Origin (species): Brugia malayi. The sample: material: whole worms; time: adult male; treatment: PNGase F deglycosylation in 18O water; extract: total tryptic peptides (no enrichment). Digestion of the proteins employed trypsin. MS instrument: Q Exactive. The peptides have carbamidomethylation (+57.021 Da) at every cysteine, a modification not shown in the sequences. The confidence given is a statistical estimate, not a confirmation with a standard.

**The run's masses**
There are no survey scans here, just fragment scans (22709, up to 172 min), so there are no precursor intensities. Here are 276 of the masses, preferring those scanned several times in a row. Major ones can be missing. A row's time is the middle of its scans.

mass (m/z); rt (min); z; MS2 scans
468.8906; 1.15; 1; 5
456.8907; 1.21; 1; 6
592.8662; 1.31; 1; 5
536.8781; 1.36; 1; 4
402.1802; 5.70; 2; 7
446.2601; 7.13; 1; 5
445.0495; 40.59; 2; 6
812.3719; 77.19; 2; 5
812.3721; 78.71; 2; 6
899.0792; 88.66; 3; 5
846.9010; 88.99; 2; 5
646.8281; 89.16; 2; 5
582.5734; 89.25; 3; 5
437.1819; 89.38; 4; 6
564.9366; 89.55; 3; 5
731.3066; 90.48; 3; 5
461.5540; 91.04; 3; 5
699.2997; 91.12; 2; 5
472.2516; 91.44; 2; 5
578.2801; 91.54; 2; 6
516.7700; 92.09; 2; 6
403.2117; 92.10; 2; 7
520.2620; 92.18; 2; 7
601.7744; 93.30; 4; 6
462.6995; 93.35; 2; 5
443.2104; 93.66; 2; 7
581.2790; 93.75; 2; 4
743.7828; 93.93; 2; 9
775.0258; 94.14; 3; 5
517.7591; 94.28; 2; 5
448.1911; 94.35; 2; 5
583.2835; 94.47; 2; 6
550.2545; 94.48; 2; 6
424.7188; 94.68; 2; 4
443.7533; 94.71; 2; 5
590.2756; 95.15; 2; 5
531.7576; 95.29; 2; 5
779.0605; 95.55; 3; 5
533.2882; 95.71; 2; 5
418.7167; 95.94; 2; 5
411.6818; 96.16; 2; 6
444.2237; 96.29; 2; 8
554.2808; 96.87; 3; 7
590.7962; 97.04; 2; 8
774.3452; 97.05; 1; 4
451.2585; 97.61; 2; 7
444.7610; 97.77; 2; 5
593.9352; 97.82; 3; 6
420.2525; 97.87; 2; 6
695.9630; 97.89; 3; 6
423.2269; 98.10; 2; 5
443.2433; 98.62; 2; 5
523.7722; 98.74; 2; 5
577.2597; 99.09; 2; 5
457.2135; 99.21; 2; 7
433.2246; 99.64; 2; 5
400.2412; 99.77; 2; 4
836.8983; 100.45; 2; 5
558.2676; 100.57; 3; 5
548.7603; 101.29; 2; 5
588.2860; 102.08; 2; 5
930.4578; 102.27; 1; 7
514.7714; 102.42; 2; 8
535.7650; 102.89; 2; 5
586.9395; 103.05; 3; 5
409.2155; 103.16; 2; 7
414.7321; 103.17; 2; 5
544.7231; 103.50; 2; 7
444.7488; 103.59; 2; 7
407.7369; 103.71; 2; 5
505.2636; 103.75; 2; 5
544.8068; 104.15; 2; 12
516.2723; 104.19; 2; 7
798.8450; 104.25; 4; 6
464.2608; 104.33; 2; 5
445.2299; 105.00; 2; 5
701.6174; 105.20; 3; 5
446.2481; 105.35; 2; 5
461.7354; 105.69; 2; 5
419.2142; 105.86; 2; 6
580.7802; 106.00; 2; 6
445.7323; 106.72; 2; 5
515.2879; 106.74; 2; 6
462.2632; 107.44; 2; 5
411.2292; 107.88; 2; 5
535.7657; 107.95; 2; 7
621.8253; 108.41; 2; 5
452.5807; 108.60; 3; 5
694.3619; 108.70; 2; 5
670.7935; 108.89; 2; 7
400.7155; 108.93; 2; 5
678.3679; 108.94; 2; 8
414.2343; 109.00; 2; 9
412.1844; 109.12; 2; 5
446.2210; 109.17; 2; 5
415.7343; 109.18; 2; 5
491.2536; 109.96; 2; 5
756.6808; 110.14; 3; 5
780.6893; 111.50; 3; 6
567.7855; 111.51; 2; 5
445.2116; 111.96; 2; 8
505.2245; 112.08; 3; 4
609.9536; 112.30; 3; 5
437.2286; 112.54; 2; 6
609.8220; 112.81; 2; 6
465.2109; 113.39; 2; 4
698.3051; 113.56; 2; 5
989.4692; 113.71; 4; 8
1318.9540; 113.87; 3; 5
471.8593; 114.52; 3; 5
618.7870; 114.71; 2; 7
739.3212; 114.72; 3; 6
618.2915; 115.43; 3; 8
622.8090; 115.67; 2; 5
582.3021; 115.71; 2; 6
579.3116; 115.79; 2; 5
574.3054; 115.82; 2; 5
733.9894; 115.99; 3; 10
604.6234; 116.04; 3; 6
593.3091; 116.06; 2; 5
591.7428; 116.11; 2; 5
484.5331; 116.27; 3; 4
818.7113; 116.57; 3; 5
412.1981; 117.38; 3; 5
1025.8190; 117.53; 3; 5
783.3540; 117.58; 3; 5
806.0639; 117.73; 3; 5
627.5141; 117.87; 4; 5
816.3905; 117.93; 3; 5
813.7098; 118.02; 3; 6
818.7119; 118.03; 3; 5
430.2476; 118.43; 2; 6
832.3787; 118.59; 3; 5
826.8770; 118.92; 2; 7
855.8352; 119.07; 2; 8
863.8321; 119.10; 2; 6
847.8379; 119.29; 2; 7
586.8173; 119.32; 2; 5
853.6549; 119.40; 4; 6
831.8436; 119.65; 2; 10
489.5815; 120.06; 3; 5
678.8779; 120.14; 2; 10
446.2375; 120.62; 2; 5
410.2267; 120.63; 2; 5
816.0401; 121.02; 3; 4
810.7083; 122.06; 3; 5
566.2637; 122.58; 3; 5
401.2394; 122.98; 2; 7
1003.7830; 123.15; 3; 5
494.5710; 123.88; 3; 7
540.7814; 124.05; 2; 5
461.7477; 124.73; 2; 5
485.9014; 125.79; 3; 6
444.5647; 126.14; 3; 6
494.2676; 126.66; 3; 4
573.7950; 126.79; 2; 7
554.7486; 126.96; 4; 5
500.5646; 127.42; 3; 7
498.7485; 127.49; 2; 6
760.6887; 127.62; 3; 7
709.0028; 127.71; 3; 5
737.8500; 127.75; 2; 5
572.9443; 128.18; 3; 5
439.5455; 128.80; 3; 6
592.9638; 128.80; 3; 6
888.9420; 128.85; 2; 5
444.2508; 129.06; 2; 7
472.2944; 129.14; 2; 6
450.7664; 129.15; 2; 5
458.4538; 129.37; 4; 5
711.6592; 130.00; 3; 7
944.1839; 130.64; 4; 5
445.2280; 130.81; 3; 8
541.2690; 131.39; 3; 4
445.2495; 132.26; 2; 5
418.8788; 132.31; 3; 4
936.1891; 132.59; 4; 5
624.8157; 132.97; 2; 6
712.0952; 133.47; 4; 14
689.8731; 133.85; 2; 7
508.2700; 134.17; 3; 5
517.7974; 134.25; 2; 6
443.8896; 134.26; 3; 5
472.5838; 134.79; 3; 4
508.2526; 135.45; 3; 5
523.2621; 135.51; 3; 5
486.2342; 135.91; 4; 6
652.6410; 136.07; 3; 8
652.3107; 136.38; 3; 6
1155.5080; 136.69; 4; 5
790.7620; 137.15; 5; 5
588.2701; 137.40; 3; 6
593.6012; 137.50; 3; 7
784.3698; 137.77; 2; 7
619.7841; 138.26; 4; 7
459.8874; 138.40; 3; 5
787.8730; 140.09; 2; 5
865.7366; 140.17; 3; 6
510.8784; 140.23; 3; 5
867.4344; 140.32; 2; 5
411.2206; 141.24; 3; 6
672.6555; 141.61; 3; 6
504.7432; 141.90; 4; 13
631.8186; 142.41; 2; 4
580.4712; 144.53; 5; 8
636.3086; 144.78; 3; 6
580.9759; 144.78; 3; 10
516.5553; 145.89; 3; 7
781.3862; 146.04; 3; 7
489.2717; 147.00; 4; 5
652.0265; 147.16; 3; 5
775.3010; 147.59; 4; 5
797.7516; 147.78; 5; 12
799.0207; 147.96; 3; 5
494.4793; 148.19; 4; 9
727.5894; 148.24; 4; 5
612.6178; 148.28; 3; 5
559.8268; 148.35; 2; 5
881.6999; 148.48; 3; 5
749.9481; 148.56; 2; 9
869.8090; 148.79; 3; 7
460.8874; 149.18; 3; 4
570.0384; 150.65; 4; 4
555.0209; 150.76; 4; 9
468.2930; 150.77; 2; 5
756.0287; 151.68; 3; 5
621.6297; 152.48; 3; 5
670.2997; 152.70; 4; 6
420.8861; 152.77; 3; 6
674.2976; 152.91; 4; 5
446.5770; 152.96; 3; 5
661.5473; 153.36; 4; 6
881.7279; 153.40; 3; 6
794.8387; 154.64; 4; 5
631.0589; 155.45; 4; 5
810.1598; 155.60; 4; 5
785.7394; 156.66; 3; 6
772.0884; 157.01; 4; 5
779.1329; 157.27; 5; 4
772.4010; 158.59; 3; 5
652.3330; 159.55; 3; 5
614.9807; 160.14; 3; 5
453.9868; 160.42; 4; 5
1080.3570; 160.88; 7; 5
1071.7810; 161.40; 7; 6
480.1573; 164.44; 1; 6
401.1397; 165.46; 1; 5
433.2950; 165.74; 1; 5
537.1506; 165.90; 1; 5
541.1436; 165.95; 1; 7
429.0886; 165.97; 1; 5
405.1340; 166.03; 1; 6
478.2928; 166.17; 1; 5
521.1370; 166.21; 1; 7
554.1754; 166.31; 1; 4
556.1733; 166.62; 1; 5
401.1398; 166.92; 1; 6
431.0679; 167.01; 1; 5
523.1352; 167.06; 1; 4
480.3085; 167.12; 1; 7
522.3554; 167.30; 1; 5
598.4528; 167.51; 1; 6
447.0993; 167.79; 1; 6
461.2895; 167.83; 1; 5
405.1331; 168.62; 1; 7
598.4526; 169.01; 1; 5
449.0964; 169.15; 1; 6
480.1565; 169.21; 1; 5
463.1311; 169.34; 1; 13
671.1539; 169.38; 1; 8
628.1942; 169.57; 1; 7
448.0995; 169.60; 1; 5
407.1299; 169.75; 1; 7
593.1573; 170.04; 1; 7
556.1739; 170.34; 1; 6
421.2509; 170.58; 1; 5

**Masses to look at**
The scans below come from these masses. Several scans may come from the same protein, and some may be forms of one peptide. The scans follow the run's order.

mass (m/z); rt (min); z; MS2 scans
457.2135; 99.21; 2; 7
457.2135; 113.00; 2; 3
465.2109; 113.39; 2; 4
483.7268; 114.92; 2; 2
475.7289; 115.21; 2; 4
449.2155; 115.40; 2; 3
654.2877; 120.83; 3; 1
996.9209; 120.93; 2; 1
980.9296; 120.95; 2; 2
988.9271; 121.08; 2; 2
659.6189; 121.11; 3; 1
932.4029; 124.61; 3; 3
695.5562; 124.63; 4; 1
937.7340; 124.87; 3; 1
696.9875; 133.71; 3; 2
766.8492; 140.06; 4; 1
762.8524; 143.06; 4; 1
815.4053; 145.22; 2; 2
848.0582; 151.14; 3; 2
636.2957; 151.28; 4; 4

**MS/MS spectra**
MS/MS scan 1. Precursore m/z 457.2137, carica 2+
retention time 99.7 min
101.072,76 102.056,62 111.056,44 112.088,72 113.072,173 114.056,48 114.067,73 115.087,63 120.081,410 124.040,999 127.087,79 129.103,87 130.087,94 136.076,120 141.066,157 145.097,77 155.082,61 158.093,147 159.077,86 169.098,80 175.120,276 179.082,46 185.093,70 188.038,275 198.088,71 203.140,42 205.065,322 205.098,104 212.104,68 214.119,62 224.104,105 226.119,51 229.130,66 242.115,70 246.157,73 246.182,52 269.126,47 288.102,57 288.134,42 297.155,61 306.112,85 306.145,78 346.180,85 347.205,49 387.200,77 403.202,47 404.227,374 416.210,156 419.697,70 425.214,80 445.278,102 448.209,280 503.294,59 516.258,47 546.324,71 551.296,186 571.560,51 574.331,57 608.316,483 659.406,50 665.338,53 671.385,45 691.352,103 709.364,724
Explained peaks: {"709.364": "y7", "608.316": "y6", "120.081": "imm. F", "404.227": "y4", "205.065": "b2", "448.209": "parent-H2O++", "175.120": "y1", "551.296": "y5", "141.066": "b2-CH4SO", "158.093": "y1-NH3", "205.098": "int. GF", "691.352": "y7-H2O", "159.077": "int. TG", "306.112": "b3", "346.180": "y7-H2O++", "425.214": "parent-CH4SO++", "306.145": "int. TGF", "387.200": "y4-NH3", "246.157": "y2", "112.088": "imm. R-NH3", "419.697": "y8-H2O++", "242.115": "b3-CH4SO", "229.130": "y2-NH3", "288.102": "b3-H2O", "347.205": "y3", "288.134": "int. TGF-H2O"}
Call: GM(ox)TGFGTAR
How sure: near certain
Could also be: none close

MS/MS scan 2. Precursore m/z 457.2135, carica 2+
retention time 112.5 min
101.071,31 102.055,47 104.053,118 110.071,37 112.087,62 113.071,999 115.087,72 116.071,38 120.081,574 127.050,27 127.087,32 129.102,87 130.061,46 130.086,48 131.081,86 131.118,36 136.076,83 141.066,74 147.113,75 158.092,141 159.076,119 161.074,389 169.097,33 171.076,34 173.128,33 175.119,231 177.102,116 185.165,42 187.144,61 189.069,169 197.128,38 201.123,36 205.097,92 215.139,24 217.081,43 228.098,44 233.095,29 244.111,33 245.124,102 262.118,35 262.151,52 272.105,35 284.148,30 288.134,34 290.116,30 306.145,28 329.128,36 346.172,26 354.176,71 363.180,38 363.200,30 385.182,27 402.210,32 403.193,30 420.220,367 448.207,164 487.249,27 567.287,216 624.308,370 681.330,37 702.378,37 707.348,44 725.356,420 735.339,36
Explained peaks: {"120.081": "imm. F", "725.356": "y7", "161.074": "a2", "624.308": "y6", "420.220": "y4", "175.119": "y1", "567.287": "y5", "189.069": "b2", "448.207": "parent-H2O++", "158.092": "y1-NH3", "159.076": "int. TG", "104.053": "imm. M", "177.102": "int. GF-CO", "245.124": "y2-NH3", "205.097": "int. GF", "131.081": "int. TG-CO", "141.066": "int. TG-H2O", "354.176": "y7-H2O++", "112.087": "imm. R-NH3", "262.151": "y2", "707.348": "y7-H2O", "363.180": "y7++", "329.128": "b4-H2O", "262.118": "a3", "272.105": "b3-H2O", "288.134": "int. TGF-H2O", "402.210": "y4-H2O", "290.116": "b3", "363.200": "y3", "403.193": "y4-NH3", "284.148": "y5++", "233.095": "int. MT", "306.145": "int. TGF", "346.172": "y3-NH3"}
Call: GMTGFGTSR
How sure: near certain
Could also be: none close

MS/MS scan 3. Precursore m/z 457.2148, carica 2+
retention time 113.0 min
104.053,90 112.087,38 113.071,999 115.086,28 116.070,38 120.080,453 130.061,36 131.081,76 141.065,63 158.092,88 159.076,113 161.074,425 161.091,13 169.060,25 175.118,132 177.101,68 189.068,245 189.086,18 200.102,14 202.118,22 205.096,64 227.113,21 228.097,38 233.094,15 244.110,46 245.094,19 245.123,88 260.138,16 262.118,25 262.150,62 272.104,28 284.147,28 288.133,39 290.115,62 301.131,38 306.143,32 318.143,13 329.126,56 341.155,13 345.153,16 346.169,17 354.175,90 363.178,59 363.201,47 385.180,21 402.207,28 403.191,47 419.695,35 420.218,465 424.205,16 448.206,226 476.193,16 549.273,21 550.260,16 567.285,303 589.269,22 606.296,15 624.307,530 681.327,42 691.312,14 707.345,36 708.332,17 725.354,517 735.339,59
The same precursor as scan 2. Recurring here: that scan's y1, y2, y4, y5, y5++, y6, y7 and y7++.
Explained peaks: {"624.307": "y6", "725.354": "y7", "420.218": "y4", "120.080": "imm. F", "161.074": "a2", "567.285": "y5", "189.068": "b2", "448.206": "parent-H2O++", "175.118": "y1", "159.076": "int. TG", "104.053": "imm. M", "354.175": "y7-H2O++", "158.092": "y1-NH3", "245.123": "y2-NH3", "131.081": "int. TG-CO", "177.101": "int. GF-CO", "205.096": "int. GF", "141.065": "int. TG-H2O", "290.115": "b3", "262.150": "y2", "363.178": "y7++", "329.126": "b4-H2O", "403.191": "y4-NH3", "288.133": "int. TGF-H2O", "112.087": "imm. R-NH3", "707.345": "y7-H2O", "419.695": "y8-H2O++", "306.143": "int. TGF", "284.147": "y5++", "402.207": "y4-H2O", "272.104": "b3-H2O", "262.118": "a3", "549.273": "y5-H2O", "189.086": "int. TS", "346.169": "y3-NH3", "708.332": "y7-NH3", "550.260": "y5-NH3", "476.193": "b5-H2O", "233.094": "int. MT", "606.296": "y6-H2O", "161.091": "int. TS-CO"}
Call: GMTGFGTSR
How sure: near certain
Could also be: none close

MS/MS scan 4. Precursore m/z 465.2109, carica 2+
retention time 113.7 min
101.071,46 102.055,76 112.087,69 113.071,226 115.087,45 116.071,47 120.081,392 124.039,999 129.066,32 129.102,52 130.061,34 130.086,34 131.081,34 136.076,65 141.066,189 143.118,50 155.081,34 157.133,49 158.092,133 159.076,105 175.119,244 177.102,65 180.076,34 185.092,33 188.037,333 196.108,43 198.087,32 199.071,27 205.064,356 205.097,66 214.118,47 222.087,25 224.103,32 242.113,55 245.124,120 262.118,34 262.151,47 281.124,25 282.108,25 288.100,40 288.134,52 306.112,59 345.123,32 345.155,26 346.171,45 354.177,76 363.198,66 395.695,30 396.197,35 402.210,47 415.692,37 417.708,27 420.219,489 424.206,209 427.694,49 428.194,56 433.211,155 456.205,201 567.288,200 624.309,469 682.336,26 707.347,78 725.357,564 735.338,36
Compared with scan 3, the neutral mass is about 15.99 Da heavier. The peaks in common include that scan's y1, y2, y4, y5, y6 and y7. Moved by the same mass: that scan's b2 to 205.064, b3 to 306.112.
Explained peaks: {"725.357": "y7", "420.219": "y4", "624.309": "y6", "120.081": "imm. F", "205.064": "b2", "175.119": "y1", "456.205": "parent-H2O++", "567.288": "y5", "141.066": "b2-CH4SO", "433.211": "parent-CH4SO++", "158.092": "y1-NH3", "245.124": "y2-NH3", "159.076": "int. TG", "707.347": "y7-H2O", "354.177": "y7-H2O++", "112.087": "imm. R-NH3", "205.097": "int. GF", "363.198": "y3", "177.102": "int. GF-CO", "306.112": "b3", "242.113": "b3-CH4SO", "427.694": "y8-H2O++", "262.151": "y2", "402.210": "y4-H2O", "346.171": "y3-NH3", "288.100": "b3-H2O", "262.118": "int. GFG", "131.081": "int. TG-CO", "345.123": "b4-H2O"}
Call: GM(ox)TGFGTSR
How sure: near certain
Could also be: none close

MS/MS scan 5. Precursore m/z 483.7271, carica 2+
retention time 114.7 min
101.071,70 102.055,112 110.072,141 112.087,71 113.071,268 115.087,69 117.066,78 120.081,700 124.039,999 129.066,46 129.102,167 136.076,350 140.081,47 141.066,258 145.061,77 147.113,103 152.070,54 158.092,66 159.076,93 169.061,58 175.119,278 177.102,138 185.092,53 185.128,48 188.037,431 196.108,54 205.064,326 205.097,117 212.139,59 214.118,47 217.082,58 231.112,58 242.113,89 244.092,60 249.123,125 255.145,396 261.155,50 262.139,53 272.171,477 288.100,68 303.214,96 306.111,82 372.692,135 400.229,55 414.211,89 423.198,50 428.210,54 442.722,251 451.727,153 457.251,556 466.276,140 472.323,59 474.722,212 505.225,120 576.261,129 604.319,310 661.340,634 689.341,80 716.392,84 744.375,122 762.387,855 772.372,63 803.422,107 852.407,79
Explained peaks: {"762.387": "y7", "120.081": "imm. F", "661.340": "y6", "457.251": "y4", "272.171": "y2", "255.145": "y2-NH3", "205.064": "b2", "604.319": "y5", "175.119": "y1", "141.066": "b2-CH4SO", "474.722": "parent-H2O++", "451.727": "parent-CH4SO++", "177.102": "int. GF-CO", "372.692": "y7-H2O++", "744.375": "y7-H2O", "205.097": "int. GF", "159.076": "int. TG", "242.113": "b3-CH4SO", "306.111": "b3", "112.087": "imm. R-NH3", "101.071": "imm. Q", "288.100": "b3-H2O", "158.092": "y1-NH3", "400.229": "y3"}
Call: GM(ox)TGFGQPR
How sure: near certain
Could also be: none close

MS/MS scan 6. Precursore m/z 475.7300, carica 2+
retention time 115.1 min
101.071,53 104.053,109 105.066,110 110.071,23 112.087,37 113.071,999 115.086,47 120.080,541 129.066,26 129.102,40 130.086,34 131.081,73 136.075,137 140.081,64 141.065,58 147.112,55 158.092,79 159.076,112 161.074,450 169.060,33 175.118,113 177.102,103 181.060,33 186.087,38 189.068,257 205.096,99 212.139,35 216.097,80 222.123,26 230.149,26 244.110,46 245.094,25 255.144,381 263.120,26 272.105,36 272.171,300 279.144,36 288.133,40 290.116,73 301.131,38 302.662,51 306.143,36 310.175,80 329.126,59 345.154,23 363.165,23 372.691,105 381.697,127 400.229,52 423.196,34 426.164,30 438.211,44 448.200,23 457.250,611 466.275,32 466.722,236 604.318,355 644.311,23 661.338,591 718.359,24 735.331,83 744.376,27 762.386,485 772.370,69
Against scan 5, the neutral mass is about 15.99 Da lighter. Shared peaks include scan 5's y1, y2, y3, y4, y5, y6 and y7. Shifted by that mass: that scan's b2 to 189.068, b3 to 290.116.
Explained peaks: {"457.250": "y4", "661.338": "y6", "120.080": "imm. F", "762.386": "y7", "161.074": "a2", "255.144": "y2-NH3", "604.318": "y5", "272.171": "y2", "189.068": "b2", "466.722": "parent-H2O++", "381.697": "y7++", "175.118": "y1", "159.076": "int. TG", "104.053": "imm. M", "372.691": "y7-H2O++", "177.102": "int. GF-CO", "205.096": "int. GF", "158.092": "y1-NH3", "131.081": "int. TG-CO", "290.116": "b3", "329.126": "b4-H2O", "141.065": "int. TG-H2O", "101.071": "imm. Q", "400.229": "y3", "302.662": "y5++", "438.211": "y8-H2O++", "288.133": "int. TGF-H2O", "186.087": "int. GQ", "112.087": "imm. R-NH3", "272.105": "b3-H2O", "306.143": "int. TGF", "744.376": "y7-H2O", "644.311": "y6-NH3", "363.165": "int. TGFG"}
Call: GMTGFGQPR
How sure: near certain
Could also be: none close

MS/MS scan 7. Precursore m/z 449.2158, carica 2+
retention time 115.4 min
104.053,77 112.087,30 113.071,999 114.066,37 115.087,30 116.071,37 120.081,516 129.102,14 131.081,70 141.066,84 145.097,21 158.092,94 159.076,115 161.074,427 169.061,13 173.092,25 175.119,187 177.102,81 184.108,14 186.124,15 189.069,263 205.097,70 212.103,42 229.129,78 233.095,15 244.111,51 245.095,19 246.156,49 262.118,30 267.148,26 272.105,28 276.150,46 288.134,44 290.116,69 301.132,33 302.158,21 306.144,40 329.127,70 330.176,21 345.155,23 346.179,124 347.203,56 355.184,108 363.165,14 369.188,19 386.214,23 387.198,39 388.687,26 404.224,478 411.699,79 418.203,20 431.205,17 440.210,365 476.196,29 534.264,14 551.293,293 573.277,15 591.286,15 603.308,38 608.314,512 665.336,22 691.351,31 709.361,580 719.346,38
Relative to scan 1, the neutral mass is about 16.00 Da lighter. Recurring here: scan 1's y1, y2, y3, y4, y5, y6 and y7. Moved by the same mass: that scan's b2 to 189.069, b3 to 290.116.
Explained peaks: {"709.361": "y7", "120.081": "imm. F", "608.314": "y6", "404.224": "y4", "161.074": "a2", "440.210": "parent-H2O++", "551.293": "y5", "189.069": "b2", "175.119": "y1", "346.179": "y7-H2O++", "159.076": "int. TG", "355.184": "y7++", "158.092": "y1-NH3", "141.066": "int. TG-H2O", "177.102": "int. GF-CO", "411.699": "y8-H2O++", "229.129": "y2-NH3", "104.053": "imm. M", "329.127": "b4-H2O", "205.097": "int. GF", "131.081": "int. TG-CO", "290.116": "b3", "347.203": "y3", "246.156": "y2", "276.150": "y5++", "288.134": "int. TGF-H2O", "306.144": "int. TGF", "387.198": "y4-NH3", "691.351": "y7-H2O", "112.087": "imm. R-NH3", "262.118": "a3", "476.196": "b5-H2O", "272.105": "b3-H2O", "173.092": "int. TA", "386.214": "y4-H2O", "330.176": "y3-NH3", "145.097": "int. TA-CO", "233.095": "int. MT", "591.286": "y6-NH3", "363.165": "int. TGFG", "534.264": "y5-NH3"}
Call: GMTGFGTAR
How sure: near certain
Could also be: none close

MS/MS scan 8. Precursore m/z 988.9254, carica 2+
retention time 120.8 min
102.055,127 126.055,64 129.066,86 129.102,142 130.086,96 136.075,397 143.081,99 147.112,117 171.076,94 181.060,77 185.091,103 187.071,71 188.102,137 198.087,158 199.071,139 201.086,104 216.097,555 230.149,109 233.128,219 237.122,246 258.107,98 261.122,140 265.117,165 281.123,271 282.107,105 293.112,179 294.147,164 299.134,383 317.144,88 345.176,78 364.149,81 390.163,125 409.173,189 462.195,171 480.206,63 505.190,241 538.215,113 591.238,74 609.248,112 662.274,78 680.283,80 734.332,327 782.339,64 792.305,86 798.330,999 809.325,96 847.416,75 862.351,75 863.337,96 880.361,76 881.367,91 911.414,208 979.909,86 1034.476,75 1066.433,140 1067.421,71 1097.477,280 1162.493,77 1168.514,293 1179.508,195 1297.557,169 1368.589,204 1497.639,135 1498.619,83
Explained peaks: {"798.330": "y6", "216.097": "b2", "136.075": "imm. Y", "299.134": "b3-H2O", "734.332": "y6-CH4SO", "1168.514": "y10", "1097.477": "y9", "237.122": "int. TY-CO", "505.190": "int. PYED", "233.128": "int. PY-CO", "911.414": "y7", "1368.589": "y12", "1179.508": "b11", "409.173": "y3", "293.112": "int. YE", "462.195": "b4-H2O", "1297.557": "y11", "265.117": "int. TY", "294.147": "y2", "198.087": "b2-H2O", "129.102": "y1-H2O", "261.122": "int. PY", "1066.433": "b10", "199.071": "b2-NH3", "188.102": "a2", "1497.639": "y13", "102.055": "imm. E", "390.163": "int. PYE", "147.112": "y1", "538.215": "y4", "609.248": "b5", "230.149": "y2-CH4SO", "201.086": "int. EA", "258.107": "int. EAG", "809.325": "b7", "130.086": "y1-NH3", "863.337": "b8-NH3", "317.144": "b3", "979.909": "parent-H2O++", "129.066": "int. AG", "792.305": "b7-NH3", "364.149": "int. YEA", "680.283": "b6", "662.274": "b6-H2O", "345.176": "y3-CH4SO", "1162.493": "b11-NH3", "880.361": "b8", "862.351": "b8-H2O", "847.416": "y7-CH4SO", "591.238": "b5-H2O", "187.071": "int. GE", "480.206": "b4"}
Call: NTTYEAEAGELPYEDM(ox)K
How sure: near certain
Could also be: none close

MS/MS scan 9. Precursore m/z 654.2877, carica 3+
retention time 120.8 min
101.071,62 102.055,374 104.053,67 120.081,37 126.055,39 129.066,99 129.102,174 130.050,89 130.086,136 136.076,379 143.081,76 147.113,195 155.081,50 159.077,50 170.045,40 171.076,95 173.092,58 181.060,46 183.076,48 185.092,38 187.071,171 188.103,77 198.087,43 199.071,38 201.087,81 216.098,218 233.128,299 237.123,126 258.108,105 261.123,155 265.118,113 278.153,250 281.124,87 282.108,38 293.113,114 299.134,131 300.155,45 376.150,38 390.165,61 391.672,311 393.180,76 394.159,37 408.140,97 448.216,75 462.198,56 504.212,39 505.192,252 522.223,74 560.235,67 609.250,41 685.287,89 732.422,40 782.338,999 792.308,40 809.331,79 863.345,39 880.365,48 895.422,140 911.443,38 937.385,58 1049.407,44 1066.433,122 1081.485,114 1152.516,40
Against scan 8, this peptide measures about 15.99 Da lighter. Recurring here: that scan's b2, b5, b7, b8, b10 and y1. Shifted by that mass: scan 8's y2 to 278.153, y3 to 393.180, y4 to 522.223, y6 to 782.338, y7 to 895.422.
Explained peaks: {"782.338": "y6", "136.076": "imm. Y", "102.055": "imm. E", "391.672": "y6++", "505.192": "y4-NH3", "278.153": "y2", "216.098": "b2", "147.113": "y1", "129.102": "y1-H2O", "187.071": "int. GE", "261.123": "y2-NH3", "895.422": "y7", "130.086": "y1-NH3", "299.134": "b3-H2O", "237.123": "int. TY-CO", "1066.433": "b10", "1081.485": "y9", "293.113": "int. YE", "265.118": "int. TY", "258.108": "int. EAG", "129.066": "int. AG", "408.140": "int. YED", "685.287": "y5", "201.087": "int. EA", "809.331": "b7", "188.103": "a2", "393.180": "y3", "448.216": "y7++", "522.223": "y4", "104.053": "imm. M", "101.071": "int. AG-CO", "390.165": "int. PYE", "173.092": "int. EA-CO", "937.385": "b9", "462.198": "b4-H2O", "159.077": "int. GE-CO", "880.365": "b8", "183.076": "int. EA-H2O", "300.155": "int. GEL", "1049.407": "b10-NH3", "198.087": "b2-H2O", "609.250": "b5", "792.308": "b7-NH3", "1152.516": "y10", "863.345": "b8-NH3", "504.212": "y4-H2O", "376.150": "y3-NH3", "199.071": "b2-NH3", "394.159": "int. TYE"}
Call: NTTYEAEAGELPYEDMK
How sure: near certain
Could also be: none close

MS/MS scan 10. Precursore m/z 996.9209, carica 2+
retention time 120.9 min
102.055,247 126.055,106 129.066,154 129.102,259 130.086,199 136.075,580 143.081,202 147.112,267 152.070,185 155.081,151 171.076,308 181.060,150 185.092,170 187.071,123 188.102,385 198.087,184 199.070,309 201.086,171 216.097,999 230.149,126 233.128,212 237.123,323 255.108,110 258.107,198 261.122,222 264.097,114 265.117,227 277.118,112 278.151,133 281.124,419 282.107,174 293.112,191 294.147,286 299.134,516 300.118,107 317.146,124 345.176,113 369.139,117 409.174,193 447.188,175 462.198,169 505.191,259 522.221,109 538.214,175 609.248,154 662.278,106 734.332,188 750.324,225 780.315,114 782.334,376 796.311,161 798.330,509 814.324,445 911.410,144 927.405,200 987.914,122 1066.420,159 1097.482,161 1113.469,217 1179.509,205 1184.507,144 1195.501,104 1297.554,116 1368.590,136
Against scan 8, the neutral mass is about 15.99 Da heavier. Shared peaks include that scan's b3, b5, b10, b11, y1, y2, y3 and y4. Shifted by that mass: that scan's y6 to 814.324, y7 to 927.405, y9 to 1113.469, y10 to 1184.507.
Explained peaks: {"216.097": "b2", "136.075": "imm. Y", "299.134": "b3-H2O", "814.324": "y6", "188.102": "a2", "237.123": "int. TY-CO", "199.070": "b2-NH3", "294.147": "y2", "147.112": "y1", "129.102": "y1-H2O", "102.055": "imm. E", "265.117": "int. TY", "750.324": "y6-CH4SO", "1113.469": "y9", "1179.509": "b11", "927.405": "y7", "130.086": "y1-NH3", "258.107": "int. EAG", "409.174": "y3", "293.112": "int. YE", "198.087": "b2-H2O", "538.214": "y4", "201.086": "int. EA", "462.198": "b4-H2O", "796.311": "y6-H2O", "1066.420": "b10", "609.248": "b5", "129.066": "int. AG", "1184.507": "y10", "230.149": "y2-CH4SO", "317.146": "b3", "187.071": "int. GE", "987.914": "parent-H2O++", "345.176": "y3-CH4SO", "277.118": "y2-NH3", "300.118": "b3-NH3", "662.278": "b6-H2O"}
Call: NTTYEAEAGELP(ox)YEDM(ox)K
How sure: toss-up
Could also be: none close

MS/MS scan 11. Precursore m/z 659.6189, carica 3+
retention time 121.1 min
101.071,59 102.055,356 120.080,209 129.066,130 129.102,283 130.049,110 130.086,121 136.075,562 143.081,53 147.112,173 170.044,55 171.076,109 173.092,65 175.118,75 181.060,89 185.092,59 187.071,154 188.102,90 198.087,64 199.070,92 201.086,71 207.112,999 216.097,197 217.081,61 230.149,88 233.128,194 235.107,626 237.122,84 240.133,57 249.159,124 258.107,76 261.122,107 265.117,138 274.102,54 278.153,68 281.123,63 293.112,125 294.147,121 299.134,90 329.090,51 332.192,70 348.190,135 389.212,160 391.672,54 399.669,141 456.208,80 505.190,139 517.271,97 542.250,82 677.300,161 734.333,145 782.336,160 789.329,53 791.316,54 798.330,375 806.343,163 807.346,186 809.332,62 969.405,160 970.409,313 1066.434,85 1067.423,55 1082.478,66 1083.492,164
The same neutral mass as scan 8, at another charge and at about the same time. Recurring here: that scan's b2, b7, b10, y1, y2 and y6.
Explained peaks: {"136.075": "imm. Y", "798.330": "y6", "102.055": "imm. E", "129.102": "y1-H2O", "216.097": "b2", "147.112": "y1", "734.333": "y6-CH4SO", "399.669": "y6++", "505.190": "int. PYED", "130.086": "y1-NH3", "294.147": "y2", "199.070": "b2-NH3", "299.134": "b3-H2O", "188.102": "a2", "230.149": "y2-CH4SO", "1066.434": "b10", "456.208": "y7++", "258.107": "int. EAG", "198.087": "b2-H2O", "809.332": "b7", "791.316": "b7-H2O"}
Call: NTTYEAEAGELPYEDM(ox)K
How sure: very likely
Could also be: none close
Further peaks fit a co-eluting peptide: SFLYECGAGGQK (2+, m/z 658.80): b2 235.107, y3 332.192, b3 348.190, y4 389.212, y6 517.271, y7 677.300, y8 806.343, y9 969.405

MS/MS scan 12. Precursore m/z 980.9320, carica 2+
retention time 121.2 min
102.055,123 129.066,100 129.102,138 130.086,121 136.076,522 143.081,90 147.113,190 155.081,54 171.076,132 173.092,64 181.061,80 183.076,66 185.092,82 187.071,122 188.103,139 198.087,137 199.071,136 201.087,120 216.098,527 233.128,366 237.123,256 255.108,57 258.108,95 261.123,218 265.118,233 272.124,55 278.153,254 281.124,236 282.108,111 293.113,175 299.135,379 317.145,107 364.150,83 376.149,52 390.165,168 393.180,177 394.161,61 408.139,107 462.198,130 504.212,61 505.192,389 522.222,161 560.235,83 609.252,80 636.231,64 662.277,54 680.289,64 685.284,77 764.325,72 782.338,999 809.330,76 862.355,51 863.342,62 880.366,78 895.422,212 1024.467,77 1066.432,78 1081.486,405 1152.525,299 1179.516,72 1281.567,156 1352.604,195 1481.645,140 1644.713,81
The same neutral mass as scan 9, at another charge and at about the same time. Recurring here: that scan's y2, y3, y4, y5, y6, y7, y9 and y10.
Explained peaks: {"782.338": "y6", "216.098": "b2", "136.076": "imm. Y", "1081.486": "y9", "505.192": "y4-NH3", "299.135": "b3-H2O", "1152.525": "y10", "237.123": "int. TY-CO", "278.153": "y2", "265.118": "int. TY", "261.123": "y2-NH3", "895.422": "y7", "1352.604": "y12", "147.113": "y1", "393.180": "y3", "293.113": "int. YE", "390.165": "int. PYE", "522.222": "y4", "1281.567": "y11", "1481.645": "y13", "188.103": "a2", "129.102": "y1-H2O", "198.087": "b2-H2O", "199.071": "b2-NH3", "462.198": "b4-H2O", "102.055": "imm. E", "187.071": "int. GE", "130.086": "y1-NH3", "201.087": "int. EA", "408.139": "int. YED", "317.145": "b3", "129.066": "int. AG", "258.108": "int. EAG", "364.150": "int. YEA", "1644.713": "y14", "609.252": "b5", "880.366": "b8", "1066.432": "b10", "685.284": "y5", "1024.467": "y8", "809.330": "b7", "1179.516": "b11", "764.325": "y6-H2O", "183.076": "int. EA-H2O", "173.092": "int. EA-CO", "680.289": "b6", "636.231": "int. PYEDM", "863.342": "b8-NH3", "394.161": "int. TYE", "504.212": "y4-H2O", "272.124": "int. AEA", "662.277": "b6-H2O", "376.149": "y3-NH3", "862.355": "b8-H2O"}
Call: NTTYEAEAGELPYEDMK
How sure: near certain
Could also be: none close

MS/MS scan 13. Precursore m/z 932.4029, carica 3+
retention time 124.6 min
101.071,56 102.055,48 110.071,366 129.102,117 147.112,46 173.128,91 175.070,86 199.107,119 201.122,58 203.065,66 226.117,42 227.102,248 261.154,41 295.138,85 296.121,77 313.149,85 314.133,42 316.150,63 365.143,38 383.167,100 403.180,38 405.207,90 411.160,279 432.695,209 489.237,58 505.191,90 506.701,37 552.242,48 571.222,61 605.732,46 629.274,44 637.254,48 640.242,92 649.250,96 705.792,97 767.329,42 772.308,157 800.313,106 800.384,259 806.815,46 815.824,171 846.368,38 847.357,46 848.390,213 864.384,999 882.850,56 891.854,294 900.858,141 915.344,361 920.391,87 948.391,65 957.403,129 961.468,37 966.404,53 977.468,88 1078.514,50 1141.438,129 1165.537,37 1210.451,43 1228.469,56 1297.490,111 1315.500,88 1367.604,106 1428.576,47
Explained peaks: {"864.384": "y8", "110.071": "imm. H", "915.344": "b8", "411.160": "b4", "800.384": "y8-CH4SO", "227.102": "int. PE", "432.695": "y8++", "815.824": "b15++", "772.308": "b14++", "900.858": "b17-H2O++", "957.403": "b18-H2O++", "1141.438": "b10", "199.107": "int. PE-CO", "129.102": "y1-H2O", "1297.490": "b12-H2O", "800.313": "b7", "1367.604": "y13", "383.167": "a4", "705.792": "b13-H2O++", "649.250": "b12-H2O++", "173.128": "int. SI-CO", "405.207": "y4", "505.191": "int. PEYD", "1315.500": "b12", "977.468": "y9", "175.070": "a2", "313.149": "int. PSQ", "295.138": "int. PSQ-H2O", "296.121": "int. PES-H2O", "203.065": "b2", "316.150": "int. SID", "571.222": "b10++", "201.122": "int. SI", "489.237": "y9++", "101.071": "imm. Q", "1228.469": "b11", "966.404": "b18++", "1078.514": "y10", "637.254": "b6", "552.242": "y5", "102.055": "imm. E", "1428.576": "b13", "605.732": "b11-H2O++", "806.815": "b15-H2O++", "847.357": "y8-NH3", "147.112": "y1", "629.274": "int. PESSID", "1210.451": "b11-H2O", "314.133": "int. PES", "767.329": "y7", "261.154": "y2", "846.368": "y8-H2O", "403.180": "int. SSID", "506.701": "b9++", "1165.537": "y11"}
Call: DSAHPEYDPESSIDSSTIPSQM(ox)GSNK
How sure: near certain
Could also be: none close

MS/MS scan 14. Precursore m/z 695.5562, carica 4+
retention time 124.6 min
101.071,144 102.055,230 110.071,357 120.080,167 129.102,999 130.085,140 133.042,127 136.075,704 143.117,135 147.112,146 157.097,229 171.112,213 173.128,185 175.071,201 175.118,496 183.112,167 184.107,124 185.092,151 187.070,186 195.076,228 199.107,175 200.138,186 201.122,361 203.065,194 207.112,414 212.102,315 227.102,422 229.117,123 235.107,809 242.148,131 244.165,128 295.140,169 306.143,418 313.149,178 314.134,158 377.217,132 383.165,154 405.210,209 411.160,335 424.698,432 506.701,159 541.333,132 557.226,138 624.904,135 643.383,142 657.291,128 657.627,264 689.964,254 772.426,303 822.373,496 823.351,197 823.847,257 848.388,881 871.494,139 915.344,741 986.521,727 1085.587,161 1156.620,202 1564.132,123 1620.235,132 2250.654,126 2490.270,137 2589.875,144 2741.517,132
Compared with scan 13, the neutral mass is about 15.99 Da lighter. Shared peaks include scan 13's b2, b4, b8, b9++, y1 and y4. Shifted by that mass, divided by the ion's charge: scan 13's y8 to 848.388, y8++ to 424.698.
Explained peaks: {"129.102": "y1-H2O", "848.388": "y8", "915.344": "b8", "136.075": "imm. Y", "424.698": "y8++", "110.071": "imm. H", "411.160": "b4", "102.055": "imm. E", "405.210": "y4", "175.071": "a2", "203.065": "b2", "313.149": "int. PSQ", "295.140": "int. PSQ-H2O", "506.701": "b9++", "314.134": "int. PES", "383.165": "a4", "147.112": "y1", "101.071": "imm. Q", "130.085": "y1-NH3"}
Call: DSAHPEYDPESSIDSSTIPSQMGSNK
How sure: very likely
Could also be: none close

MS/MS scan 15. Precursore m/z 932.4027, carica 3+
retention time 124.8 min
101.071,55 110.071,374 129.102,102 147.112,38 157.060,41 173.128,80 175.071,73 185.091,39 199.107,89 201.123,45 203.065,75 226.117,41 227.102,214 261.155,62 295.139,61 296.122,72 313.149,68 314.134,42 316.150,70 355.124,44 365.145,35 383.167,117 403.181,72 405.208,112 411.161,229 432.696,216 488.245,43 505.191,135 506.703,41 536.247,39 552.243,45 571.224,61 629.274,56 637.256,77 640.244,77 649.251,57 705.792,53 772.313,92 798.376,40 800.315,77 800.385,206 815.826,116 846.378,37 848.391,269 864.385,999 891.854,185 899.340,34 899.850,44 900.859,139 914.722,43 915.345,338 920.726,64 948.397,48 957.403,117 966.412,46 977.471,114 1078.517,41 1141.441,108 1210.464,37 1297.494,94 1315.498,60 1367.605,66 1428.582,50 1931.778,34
Same precursor as scan 13 and at about the same time. Recurring here: that scan's y2, y4, y5, y8, y8++, y9, y10 and y13.
Explained peaks: {"864.385": "y8", "110.071": "imm. H", "915.345": "b8", "411.161": "b4", "432.696": "y8++", "227.102": "int. PE", "800.385": "y8-CH4SO", "900.859": "b17-H2O++", "505.191": "int. PEYD", "957.403": "b18-H2O++", "383.167": "a4", "815.826": "b15++", "977.471": "y9", "405.208": "y4", "1141.441": "b10", "129.102": "y1-H2O", "1297.494": "b12-H2O", "772.313": "b14++", "199.107": "int. PE-CO", "173.128": "int. SI-CO", "800.315": "b7", "637.256": "b6", "203.065": "b2", "175.071": "a2", "403.181": "int. SSID", "296.122": "int. PES-H2O", "316.150": "int. SID", "313.149": "int. PSQ", "1367.605": "y13", "261.155": "y2", "295.139": "int. PSQ-H2O", "571.224": "b10++", "1315.498": "b12", "649.251": "b12-H2O++", "629.274": "int. PESSID", "101.071": "imm. Q", "705.792": "b13-H2O++", "1428.582": "b13", "966.412": "b18++", "552.243": "y5", "201.123": "int. SI", "488.245": "y5-CH4SO", "314.134": "int. PES", "506.703": "b9++", "1078.517": "y10", "185.091": "int. PS", "147.112": "y1", "846.378": "y8-H2O", "1210.464": "b11-H2O"}
Call: DSAHPEYDPESSIDSSTIPSQM(ox)GSNK
How sure: near certain
Could also be: none close

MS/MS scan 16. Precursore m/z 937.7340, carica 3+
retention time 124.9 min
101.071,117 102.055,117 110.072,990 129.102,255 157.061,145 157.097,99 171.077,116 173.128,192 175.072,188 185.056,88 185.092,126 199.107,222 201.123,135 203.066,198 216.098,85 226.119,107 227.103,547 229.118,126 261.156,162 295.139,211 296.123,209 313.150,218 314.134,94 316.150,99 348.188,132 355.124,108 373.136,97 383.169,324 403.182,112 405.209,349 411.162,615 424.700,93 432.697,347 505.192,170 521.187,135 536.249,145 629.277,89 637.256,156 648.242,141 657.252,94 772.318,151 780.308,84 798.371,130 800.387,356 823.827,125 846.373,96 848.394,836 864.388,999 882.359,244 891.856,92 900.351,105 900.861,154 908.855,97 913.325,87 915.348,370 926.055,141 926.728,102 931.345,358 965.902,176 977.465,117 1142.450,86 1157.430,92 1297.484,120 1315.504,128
Explained peaks: {"864.388": "y8", "110.072": "imm. H", "411.162": "b4", "227.103": "int. PE", "915.348": "b8", "405.209": "y4", "432.697": "y8++", "383.169": "a4", "129.102": "y1-H2O", "199.107": "int. PE-CO", "203.066": "b2", "173.128": "int. SI-CO", "175.072": "a2", "505.192": "int. PEYD", "261.156": "y2", "637.256": "b6", "536.249": "y5", "201.123": "int. SI", "521.187": "int. EYDP(ox)", "348.188": "y3", "229.118": "int. ID", "823.827": "b15++", "977.465": "y9", "102.055": "imm. E", "101.071": "imm. Q", "403.182": "int. SSID", "316.150": "int. SID", "908.855": "b17-H2O++", "846.373": "y8-H2O", "657.252": "b12-H2O++", "1157.430": "b10", "185.056": "b2-H2O", "216.098": "int. SQ", "780.308": "b14++"}
Call: DSAHPEYDP(ox)ESSIDSSTIP(ox)SQMGSNK
How sure: long shot
Could also be: DSAHP(ox)EYDPESSIDSSTIP(ox)SQMGSNK, long shot
Same sequence; the site is what is uncertain.

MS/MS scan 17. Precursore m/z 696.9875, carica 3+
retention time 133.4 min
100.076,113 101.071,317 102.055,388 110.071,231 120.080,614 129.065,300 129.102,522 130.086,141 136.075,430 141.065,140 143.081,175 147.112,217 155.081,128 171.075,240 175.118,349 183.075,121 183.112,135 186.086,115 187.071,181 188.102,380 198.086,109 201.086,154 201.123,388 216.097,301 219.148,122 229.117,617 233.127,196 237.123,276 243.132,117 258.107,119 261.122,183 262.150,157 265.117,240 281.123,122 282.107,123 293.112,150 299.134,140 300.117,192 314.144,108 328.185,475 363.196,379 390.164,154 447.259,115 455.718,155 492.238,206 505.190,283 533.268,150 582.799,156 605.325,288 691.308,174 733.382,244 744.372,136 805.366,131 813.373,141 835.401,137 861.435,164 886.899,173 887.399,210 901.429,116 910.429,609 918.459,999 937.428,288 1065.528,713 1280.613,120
Against scan 12, the neutral mass is about 128.09 Da heavier. The peaks in common include scan 12's b2 and y1. Shifted by that mass: scan 12's y5 to 813.373 (y6 here), y6 to 910.429 (y7 here), y10 to 1280.613 (y11 here).
Explained peaks: {"910.429": "y7", "129.102": "y1-H2O", "136.075": "imm. Y", "102.055": "imm. E", "188.102": "a2", "216.097": "b2", "937.428": "y16++", "505.190": "int. PYED", "147.112": "y1", "887.399": "y15++ isotope", "300.117": "b3-NH3", "691.308": "parent-NH3+++", "886.899": "y15++", "455.718": "y7++", "390.164": "int. PYE", "130.086": "y1-NH3", "813.373": "y6", "299.134": "b3-H2O", "805.366": "y14++", "1280.613": "y11", "258.107": "int. EAG", "198.086": "b2-H2O"}
Call: NTTYEAEAGELPYEDMKK
How sure: very likely
Could also be: none close
Further peaks fit a co-eluting peptide: LDVFGQQLETSR (2+, m/z 696.86): y1 175.118, b2 229.117, y2 262.150, b3 328.185, y3 363.196, y4 492.238, y5 605.325, y6 733.382, y7 861.435, y8 918.459, y9 1065.528

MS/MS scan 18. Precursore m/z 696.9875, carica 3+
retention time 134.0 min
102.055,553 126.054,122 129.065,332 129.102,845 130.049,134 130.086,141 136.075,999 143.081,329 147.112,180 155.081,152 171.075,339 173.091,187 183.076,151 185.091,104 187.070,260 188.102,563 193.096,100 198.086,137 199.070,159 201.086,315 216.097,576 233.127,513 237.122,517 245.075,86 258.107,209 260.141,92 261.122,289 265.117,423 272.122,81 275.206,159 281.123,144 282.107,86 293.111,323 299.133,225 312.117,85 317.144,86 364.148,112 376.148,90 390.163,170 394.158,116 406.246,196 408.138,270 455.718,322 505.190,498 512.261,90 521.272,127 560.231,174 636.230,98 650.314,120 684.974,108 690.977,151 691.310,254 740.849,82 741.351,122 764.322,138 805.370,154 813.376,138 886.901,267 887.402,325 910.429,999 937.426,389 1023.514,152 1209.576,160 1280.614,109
Same precursor as scan 17. The peaks in common include scan 17's y1, y6, y7, y7++, y11, y14++, y15++ and y16++.
Explained peaks: {"910.429": "y7", "136.075": "imm. Y", "129.102": "y1-H2O", "216.097": "b2", "188.102": "a2", "102.055": "imm. E", "237.122": "int. TY-CO", "233.127": "int. PY-CO", "505.190": "int. PYED", "265.117": "int. TY", "937.426": "y16++", "129.065": "int. AG", "887.402": "y15++ isotope", "293.111": "int. YE", "455.718": "y7++", "201.086": "int. EA", "261.122": "int. PY", "408.138": "int. YED", "886.901": "y15++", "187.070": "int. GE", "691.310": "parent-NH3+++", "299.133": "b3-H2O", "258.107": "int. EAG", "406.246": "y3", "173.091": "int. EA-CO", "147.112": "y1", "390.163": "int. PYE", "1209.576": "y10", "199.070": "b2-NH3", "275.206": "y2", "805.370": "y14++", "1023.514": "y8", "690.977": "parent-H2O+++", "183.076": "int. EA-H2O", "130.086": "y1-NH3", "813.376": "y6", "764.322": "int. PYEDMK", "198.086": "b2-H2O", "521.272": "y4", "741.351": "y13++ isotope", "650.314": "y5", "394.158": "int. TYE", "364.148": "int. YEA", "1280.614": "y11", "636.230": "int. PYEDM", "260.141": "int. MK", "376.148": "int. TYE-H2O", "512.261": "y8++", "317.144": "b3", "245.075": "int. ED", "740.849": "y13++", "272.122": "int. AEA"}
Call: NTTYEAEAGELPYEDMKK
How sure: near certain
Could also be: none close

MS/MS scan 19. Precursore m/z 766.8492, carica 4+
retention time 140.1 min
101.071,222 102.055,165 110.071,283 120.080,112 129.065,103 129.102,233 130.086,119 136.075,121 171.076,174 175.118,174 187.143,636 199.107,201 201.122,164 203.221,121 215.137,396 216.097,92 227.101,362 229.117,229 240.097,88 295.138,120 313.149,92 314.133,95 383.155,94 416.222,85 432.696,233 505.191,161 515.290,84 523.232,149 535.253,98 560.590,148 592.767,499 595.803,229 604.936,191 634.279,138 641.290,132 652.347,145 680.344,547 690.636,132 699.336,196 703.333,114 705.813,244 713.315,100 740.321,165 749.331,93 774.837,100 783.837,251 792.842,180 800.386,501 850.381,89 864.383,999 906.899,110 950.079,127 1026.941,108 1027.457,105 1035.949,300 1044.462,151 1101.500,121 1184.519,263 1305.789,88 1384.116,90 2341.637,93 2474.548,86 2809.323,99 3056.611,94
Relative to scan 13, this peptide measures about 269.18 Da heavier. The peaks in common include that scan's y8 and y8++. Moved by the same mass, divided by the ion's charge: scan 13's b4 to 680.344 (b6 here), b8 to 1184.519 (b10 here), b9++ to 641.290 (b11++ here), b10++ to 705.813 (b12++ here), b14++ to 906.899 (b16++ here).
Explained peaks: {"864.383": "y8", "187.143": "int. TI-CO", "680.344": "b6", "800.386": "y8-CH4SO", "592.767": "b10++", "215.137": "int. TI", "227.101": "int. PE", "1035.949": "b19-NH3++", "110.071": "imm. H", "1184.519": "b10", "783.837": "b14-H2O++", "705.813": "b12++", "432.696": "y8++", "129.102": "y1-H2O", "229.117": "int. ID", "101.071": "imm. Q", "199.107": "int. PE-CO", "604.936": "b16+++", "792.842": "b14++", "740.321": "b13-H2O++", "102.055": "imm. E", "201.122": "int. SI", "505.191": "int. PEYD", "1044.462": "b19++", "652.347": "a6", "641.290": "b11++", "136.075": "imm. Y", "295.138": "int. PSQ-H2O", "130.086": "y1-NH3", "703.333": "y7-CH4SO", "906.899": "b16++", "535.253": "b9++", "314.133": "int. PES", "749.331": "b13++", "216.097": "int. SQ", "313.149": "int. PSQ"}
Call: IRDSAHPEYDPESSIDSSTIPSQM(ox)GSNK
How sure: very likely
Could also be: none close

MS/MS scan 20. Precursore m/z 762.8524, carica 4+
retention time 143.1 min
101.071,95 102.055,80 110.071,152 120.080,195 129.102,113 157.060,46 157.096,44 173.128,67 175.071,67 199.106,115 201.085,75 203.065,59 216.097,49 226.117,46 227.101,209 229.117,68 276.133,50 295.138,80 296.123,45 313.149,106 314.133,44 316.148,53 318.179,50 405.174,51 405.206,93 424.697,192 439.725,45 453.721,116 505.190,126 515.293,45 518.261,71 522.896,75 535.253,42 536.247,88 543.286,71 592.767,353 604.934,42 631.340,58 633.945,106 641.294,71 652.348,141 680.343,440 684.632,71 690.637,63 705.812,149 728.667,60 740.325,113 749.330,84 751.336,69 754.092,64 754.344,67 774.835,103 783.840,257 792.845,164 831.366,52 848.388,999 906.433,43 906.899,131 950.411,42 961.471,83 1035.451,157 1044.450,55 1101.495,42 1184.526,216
Against scan 19, this peptide measures about 15.99 Da lighter. Shared peaks include scan 19's b10++, b11++, b12++, b13++, b14++, b16++, b16+++ and b19++. Shifted by that mass, divided by the ion's charge: that scan's y8 to 848.388, y8++ to 424.697.
Explained peaks: {"848.388": "y8", "680.343": "b6", "592.767": "b10++", "783.840": "b14-H2O++", "1184.526": "b10", "227.101": "int. PE", "424.697": "y8++", "792.845": "b14++", "1035.451": "b19-H2O++", "110.071": "imm. H", "705.812": "b12++", "652.348": "a6", "906.899": "b16++", "505.190": "int. PEYD", "453.721": "b8++", "199.106": "int. PE-CO", "740.325": "b13-H2O++", "129.102": "y1-H2O", "313.149": "int. PSQ", "633.945": "b17+++", "101.071": "imm. Q", "405.206": "y4", "536.247": "y5", "749.330": "b13++", "961.471": "y9", "295.138": "int. PSQ-H2O", "102.055": "imm. E", "543.286": "b5", "641.294": "b11++", "751.336": "y7", "229.117": "int. ID", "175.071": "int. SS", "203.065": "int. DS", "1044.450": "b19++", "316.148": "int. SID", "831.366": "y8-NH3", "216.097": "int. SQ", "157.060": "int. SS-H2O", "296.123": "int. PES-H2O", "515.293": "a5", "314.133": "int. PES", "906.433": "b8", "950.411": "b17++", "535.253": "b9++", "604.934": "b16+++"}
Call: IRDSAHPEYDPESSIDSSTIPSQMGSNK
How sure: near certain
Could also be: none close

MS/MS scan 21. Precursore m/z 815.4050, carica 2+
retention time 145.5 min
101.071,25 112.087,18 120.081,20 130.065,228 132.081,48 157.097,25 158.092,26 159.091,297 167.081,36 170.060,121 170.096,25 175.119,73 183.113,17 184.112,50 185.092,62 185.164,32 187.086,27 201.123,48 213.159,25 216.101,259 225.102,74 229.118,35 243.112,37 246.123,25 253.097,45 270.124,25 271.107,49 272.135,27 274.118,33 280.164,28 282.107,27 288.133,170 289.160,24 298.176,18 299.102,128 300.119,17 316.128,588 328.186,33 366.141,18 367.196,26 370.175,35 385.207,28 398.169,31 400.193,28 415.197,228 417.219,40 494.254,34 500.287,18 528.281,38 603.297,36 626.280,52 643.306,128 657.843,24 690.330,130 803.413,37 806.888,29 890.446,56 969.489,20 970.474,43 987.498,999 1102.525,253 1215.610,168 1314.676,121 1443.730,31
Explained peaks: {"987.498": "y8", "316.128": "b2", "159.091": "imm. W", "1102.525": "y9", "415.197": "b3", "288.133": "a2", "1215.610": "y10", "690.330": "y5", "643.306": "b5", "1314.676": "y11", "175.119": "y1", "185.092": "int. PS", "890.446": "y7", "201.123": "int. SI", "970.474": "y8-NH3", "417.219": "y3", "528.281": "b4", "803.413": "y6", "167.081": "int. PS-H2O", "603.297": "y4", "229.118": "int. EV", "494.254": "y8++", "328.186": "int. VLD", "274.118": "int. SW", "185.164": "int. VL-CO", "1443.730": "y12", "806.888": "parent-NH3++", "385.207": "int. PSIS", "400.193": "y3-NH3", "280.164": "int. PSI-H2O", "272.135": "y2-NH3", "282.107": "int. DPS-H2O", "158.092": "y1-NH3", "213.159": "int. VL", "246.123": "int. SW-CO", "101.071": "imm. Q", "157.097": "int. PS-CO", "657.843": "y11++", "289.160": "y2", "969.489": "y8-H2O", "112.087": "imm. R-NH3", "500.287": "a4", "298.176": "int. PSI", "183.113": "int. SI-H2O", "300.119": "int. DPS"}
Call: WEVLDPSISWQNR
How sure: near certain
Could also be: none close

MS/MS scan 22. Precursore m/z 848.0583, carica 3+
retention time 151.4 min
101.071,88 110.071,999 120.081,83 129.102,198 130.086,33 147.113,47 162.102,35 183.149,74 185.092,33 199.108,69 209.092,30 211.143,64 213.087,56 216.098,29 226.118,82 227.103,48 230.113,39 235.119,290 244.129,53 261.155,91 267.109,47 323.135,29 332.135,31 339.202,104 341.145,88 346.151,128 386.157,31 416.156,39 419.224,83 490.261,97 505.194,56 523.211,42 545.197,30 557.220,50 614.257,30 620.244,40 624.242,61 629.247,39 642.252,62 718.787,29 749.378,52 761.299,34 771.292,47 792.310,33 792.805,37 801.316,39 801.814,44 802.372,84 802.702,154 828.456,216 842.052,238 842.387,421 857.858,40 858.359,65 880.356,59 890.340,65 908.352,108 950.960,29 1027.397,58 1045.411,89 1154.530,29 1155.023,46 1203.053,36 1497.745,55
Explained peaks: {"110.071": "imm. H", "842.387": "parent-NH3+++", "235.119": "b2", "842.052": "parent-H2O+++", "828.456": "y8", "129.102": "y1-H2O", "802.702": "y21+++ isotope", "346.151": "b3-H2O", "908.352": "b7", "339.202": "int. PLQ", "490.261": "y5", "261.155": "y2", "1045.411": "b8", "101.071": "imm. Q", "341.145": "int. PDQ", "802.372": "y21+++", "419.224": "y4", "183.149": "int. IP-CO", "199.108": "int. PE-CO", "858.359": "b14++ isotope", "890.340": "b7-H2O", "211.143": "int. IP", "642.252": "b5", "624.242": "b5-H2O", "880.356": "a7", "1027.397": "b8-H2O", "213.087": "int. PD", "505.194": "int. PEYD", "1497.745": "y14", "244.129": "y2-NH3", "749.378": "y14++", "557.220": "int. PDQSE", "227.103": "int. PE", "267.109": "int. HE", "771.292": "int. PEYDHE", "147.113": "y1", "1155.023": "y20++ isotope", "801.814": "b13++ isotope", "523.211": "b8++", "620.244": "b10-H2O++", "857.858": "b14++", "629.247": "b10++", "416.156": "int. YDH", "230.113": "int. AGT", "801.316": "b13++", "792.805": "b13-NH3++", "1203.053": "y21++", "761.299": "b6-H2O", "185.092": "int. PD-CO", "792.310": "b13-H2O++", "130.086": "y1-NH3", "545.197": "int. EYDH", "209.092": "int. PE-H2O", "614.257": "a5", "1154.530": "y20++", "950.960": "y17++", "216.098": "int. QS"}
Call: HPEYDHEHPDQSEIPLQAGTNK
How sure: near certain
Could also be: none close

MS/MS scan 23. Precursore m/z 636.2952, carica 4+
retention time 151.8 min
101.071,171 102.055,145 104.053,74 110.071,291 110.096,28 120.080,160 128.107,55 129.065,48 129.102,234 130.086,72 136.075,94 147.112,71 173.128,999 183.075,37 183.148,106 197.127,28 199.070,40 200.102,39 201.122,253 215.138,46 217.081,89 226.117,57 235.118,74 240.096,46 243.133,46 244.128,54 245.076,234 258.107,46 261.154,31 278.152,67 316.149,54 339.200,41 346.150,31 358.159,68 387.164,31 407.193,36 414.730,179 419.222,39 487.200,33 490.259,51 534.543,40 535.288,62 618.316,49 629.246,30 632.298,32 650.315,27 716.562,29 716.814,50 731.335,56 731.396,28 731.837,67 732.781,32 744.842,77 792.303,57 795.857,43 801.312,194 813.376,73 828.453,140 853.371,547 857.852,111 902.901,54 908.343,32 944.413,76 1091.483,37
Same neutral mass as scan 22, in a different charge state and at about the same time. Shared peaks include scan 22's b10++, b13++, b14++, y1, y2, y4, y5 and y8.
Explained peaks: {"110.071": "imm. H", "129.102": "y1-H2O", "801.312": "b13++", "414.730": "y8++", "101.071": "imm. Q", "102.055": "imm. E", "828.453": "y8", "857.852": "b14++", "136.075": "imm. Y", "235.118": "b2", "130.086": "y1-NH3", "147.112": "y1", "792.303": "b13-H2O++", "244.128": "y2-NH3", "490.259": "y5", "618.316": "y6", "339.200": "int. PLQ", "534.543": "b13+++", "419.222": "y4", "908.343": "b7", "261.154": "y2", "346.150": "b3-H2O", "629.246": "b10++", "731.396": "y7"}
Call: HPEYDHEHPDQSEIPLQAGTNK
How sure: near certain
Could also be: none close

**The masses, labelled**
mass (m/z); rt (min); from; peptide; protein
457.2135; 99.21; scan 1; GM(ox)TGFGTAR; Bma-unc-87
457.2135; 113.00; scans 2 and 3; GMTGFGTSR; Bma-unc-87
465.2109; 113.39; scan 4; GM(ox)TGFGTSR; Bma-unc-87
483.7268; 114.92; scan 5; GM(ox)TGFGQPR; Bma-unc-87
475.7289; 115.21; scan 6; GMTGFGQPR; Bma-unc-87
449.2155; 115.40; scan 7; GMTGFGTAR; Bma-unc-87
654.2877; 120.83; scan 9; NTTYEAEAGELPYEDMK; Bma-unc-87
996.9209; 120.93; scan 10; NTTYEAEAGELP(ox)YEDM(ox)K (uncertain); Bma-unc-87, if the peptide is right
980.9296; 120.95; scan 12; NTTYEAEAGELPYEDMK; Bma-unc-87
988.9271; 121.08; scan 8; NTTYEAEAGELPYEDM(ox)K; Bma-unc-87
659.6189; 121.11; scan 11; NTTYEAEAGELPYEDM(ox)K; Bma-unc-87
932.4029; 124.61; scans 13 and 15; DSAHPEYDPESSIDSSTIPSQM(ox)GSNK; Bma-unc-87
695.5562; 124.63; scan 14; DSAHPEYDPESSIDSSTIPSQMGSNK; Bma-unc-87
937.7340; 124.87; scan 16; DSAHPEYDP(ox)ESSIDSSTIP(ox)SQMGSNK (only a guess); Bma-unc-87, if the peptide is right
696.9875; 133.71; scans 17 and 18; NTTYEAEAGELPYEDMKK; Bma-unc-87
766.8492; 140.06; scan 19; IRDSAHPEYDPESSIDSSTIPSQM(ox)GSNK; Bma-unc-87
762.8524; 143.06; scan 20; IRDSAHPEYDPESSIDSSTIPSQMGSNK; Bma-unc-87
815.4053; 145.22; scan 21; WEVLDPSISWQNR; Bma-unc-87
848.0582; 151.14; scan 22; HPEYDHEHPDQSEIPLQAGTNK; Bma-unc-87
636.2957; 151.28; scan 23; HPEYDHEHPDQSEIPLQAGTNK; Bma-unc-87

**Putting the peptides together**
- Scans 1, 2, 3, 4, 5, 6, 7, 8, 9, 11, 12, 13, 14, 15, 17, 18, 19, 20, 21, 22 and 23: 9 peptides of BMA-UNC-87, isoform b (Bma-unc-87, A0A5S6PJF5). These scans cover residues 163-171, 182-203, 209-217, 223-250, 256-277 and 306-323 of its 376 residues. Scans 10 and 16 may belong here too.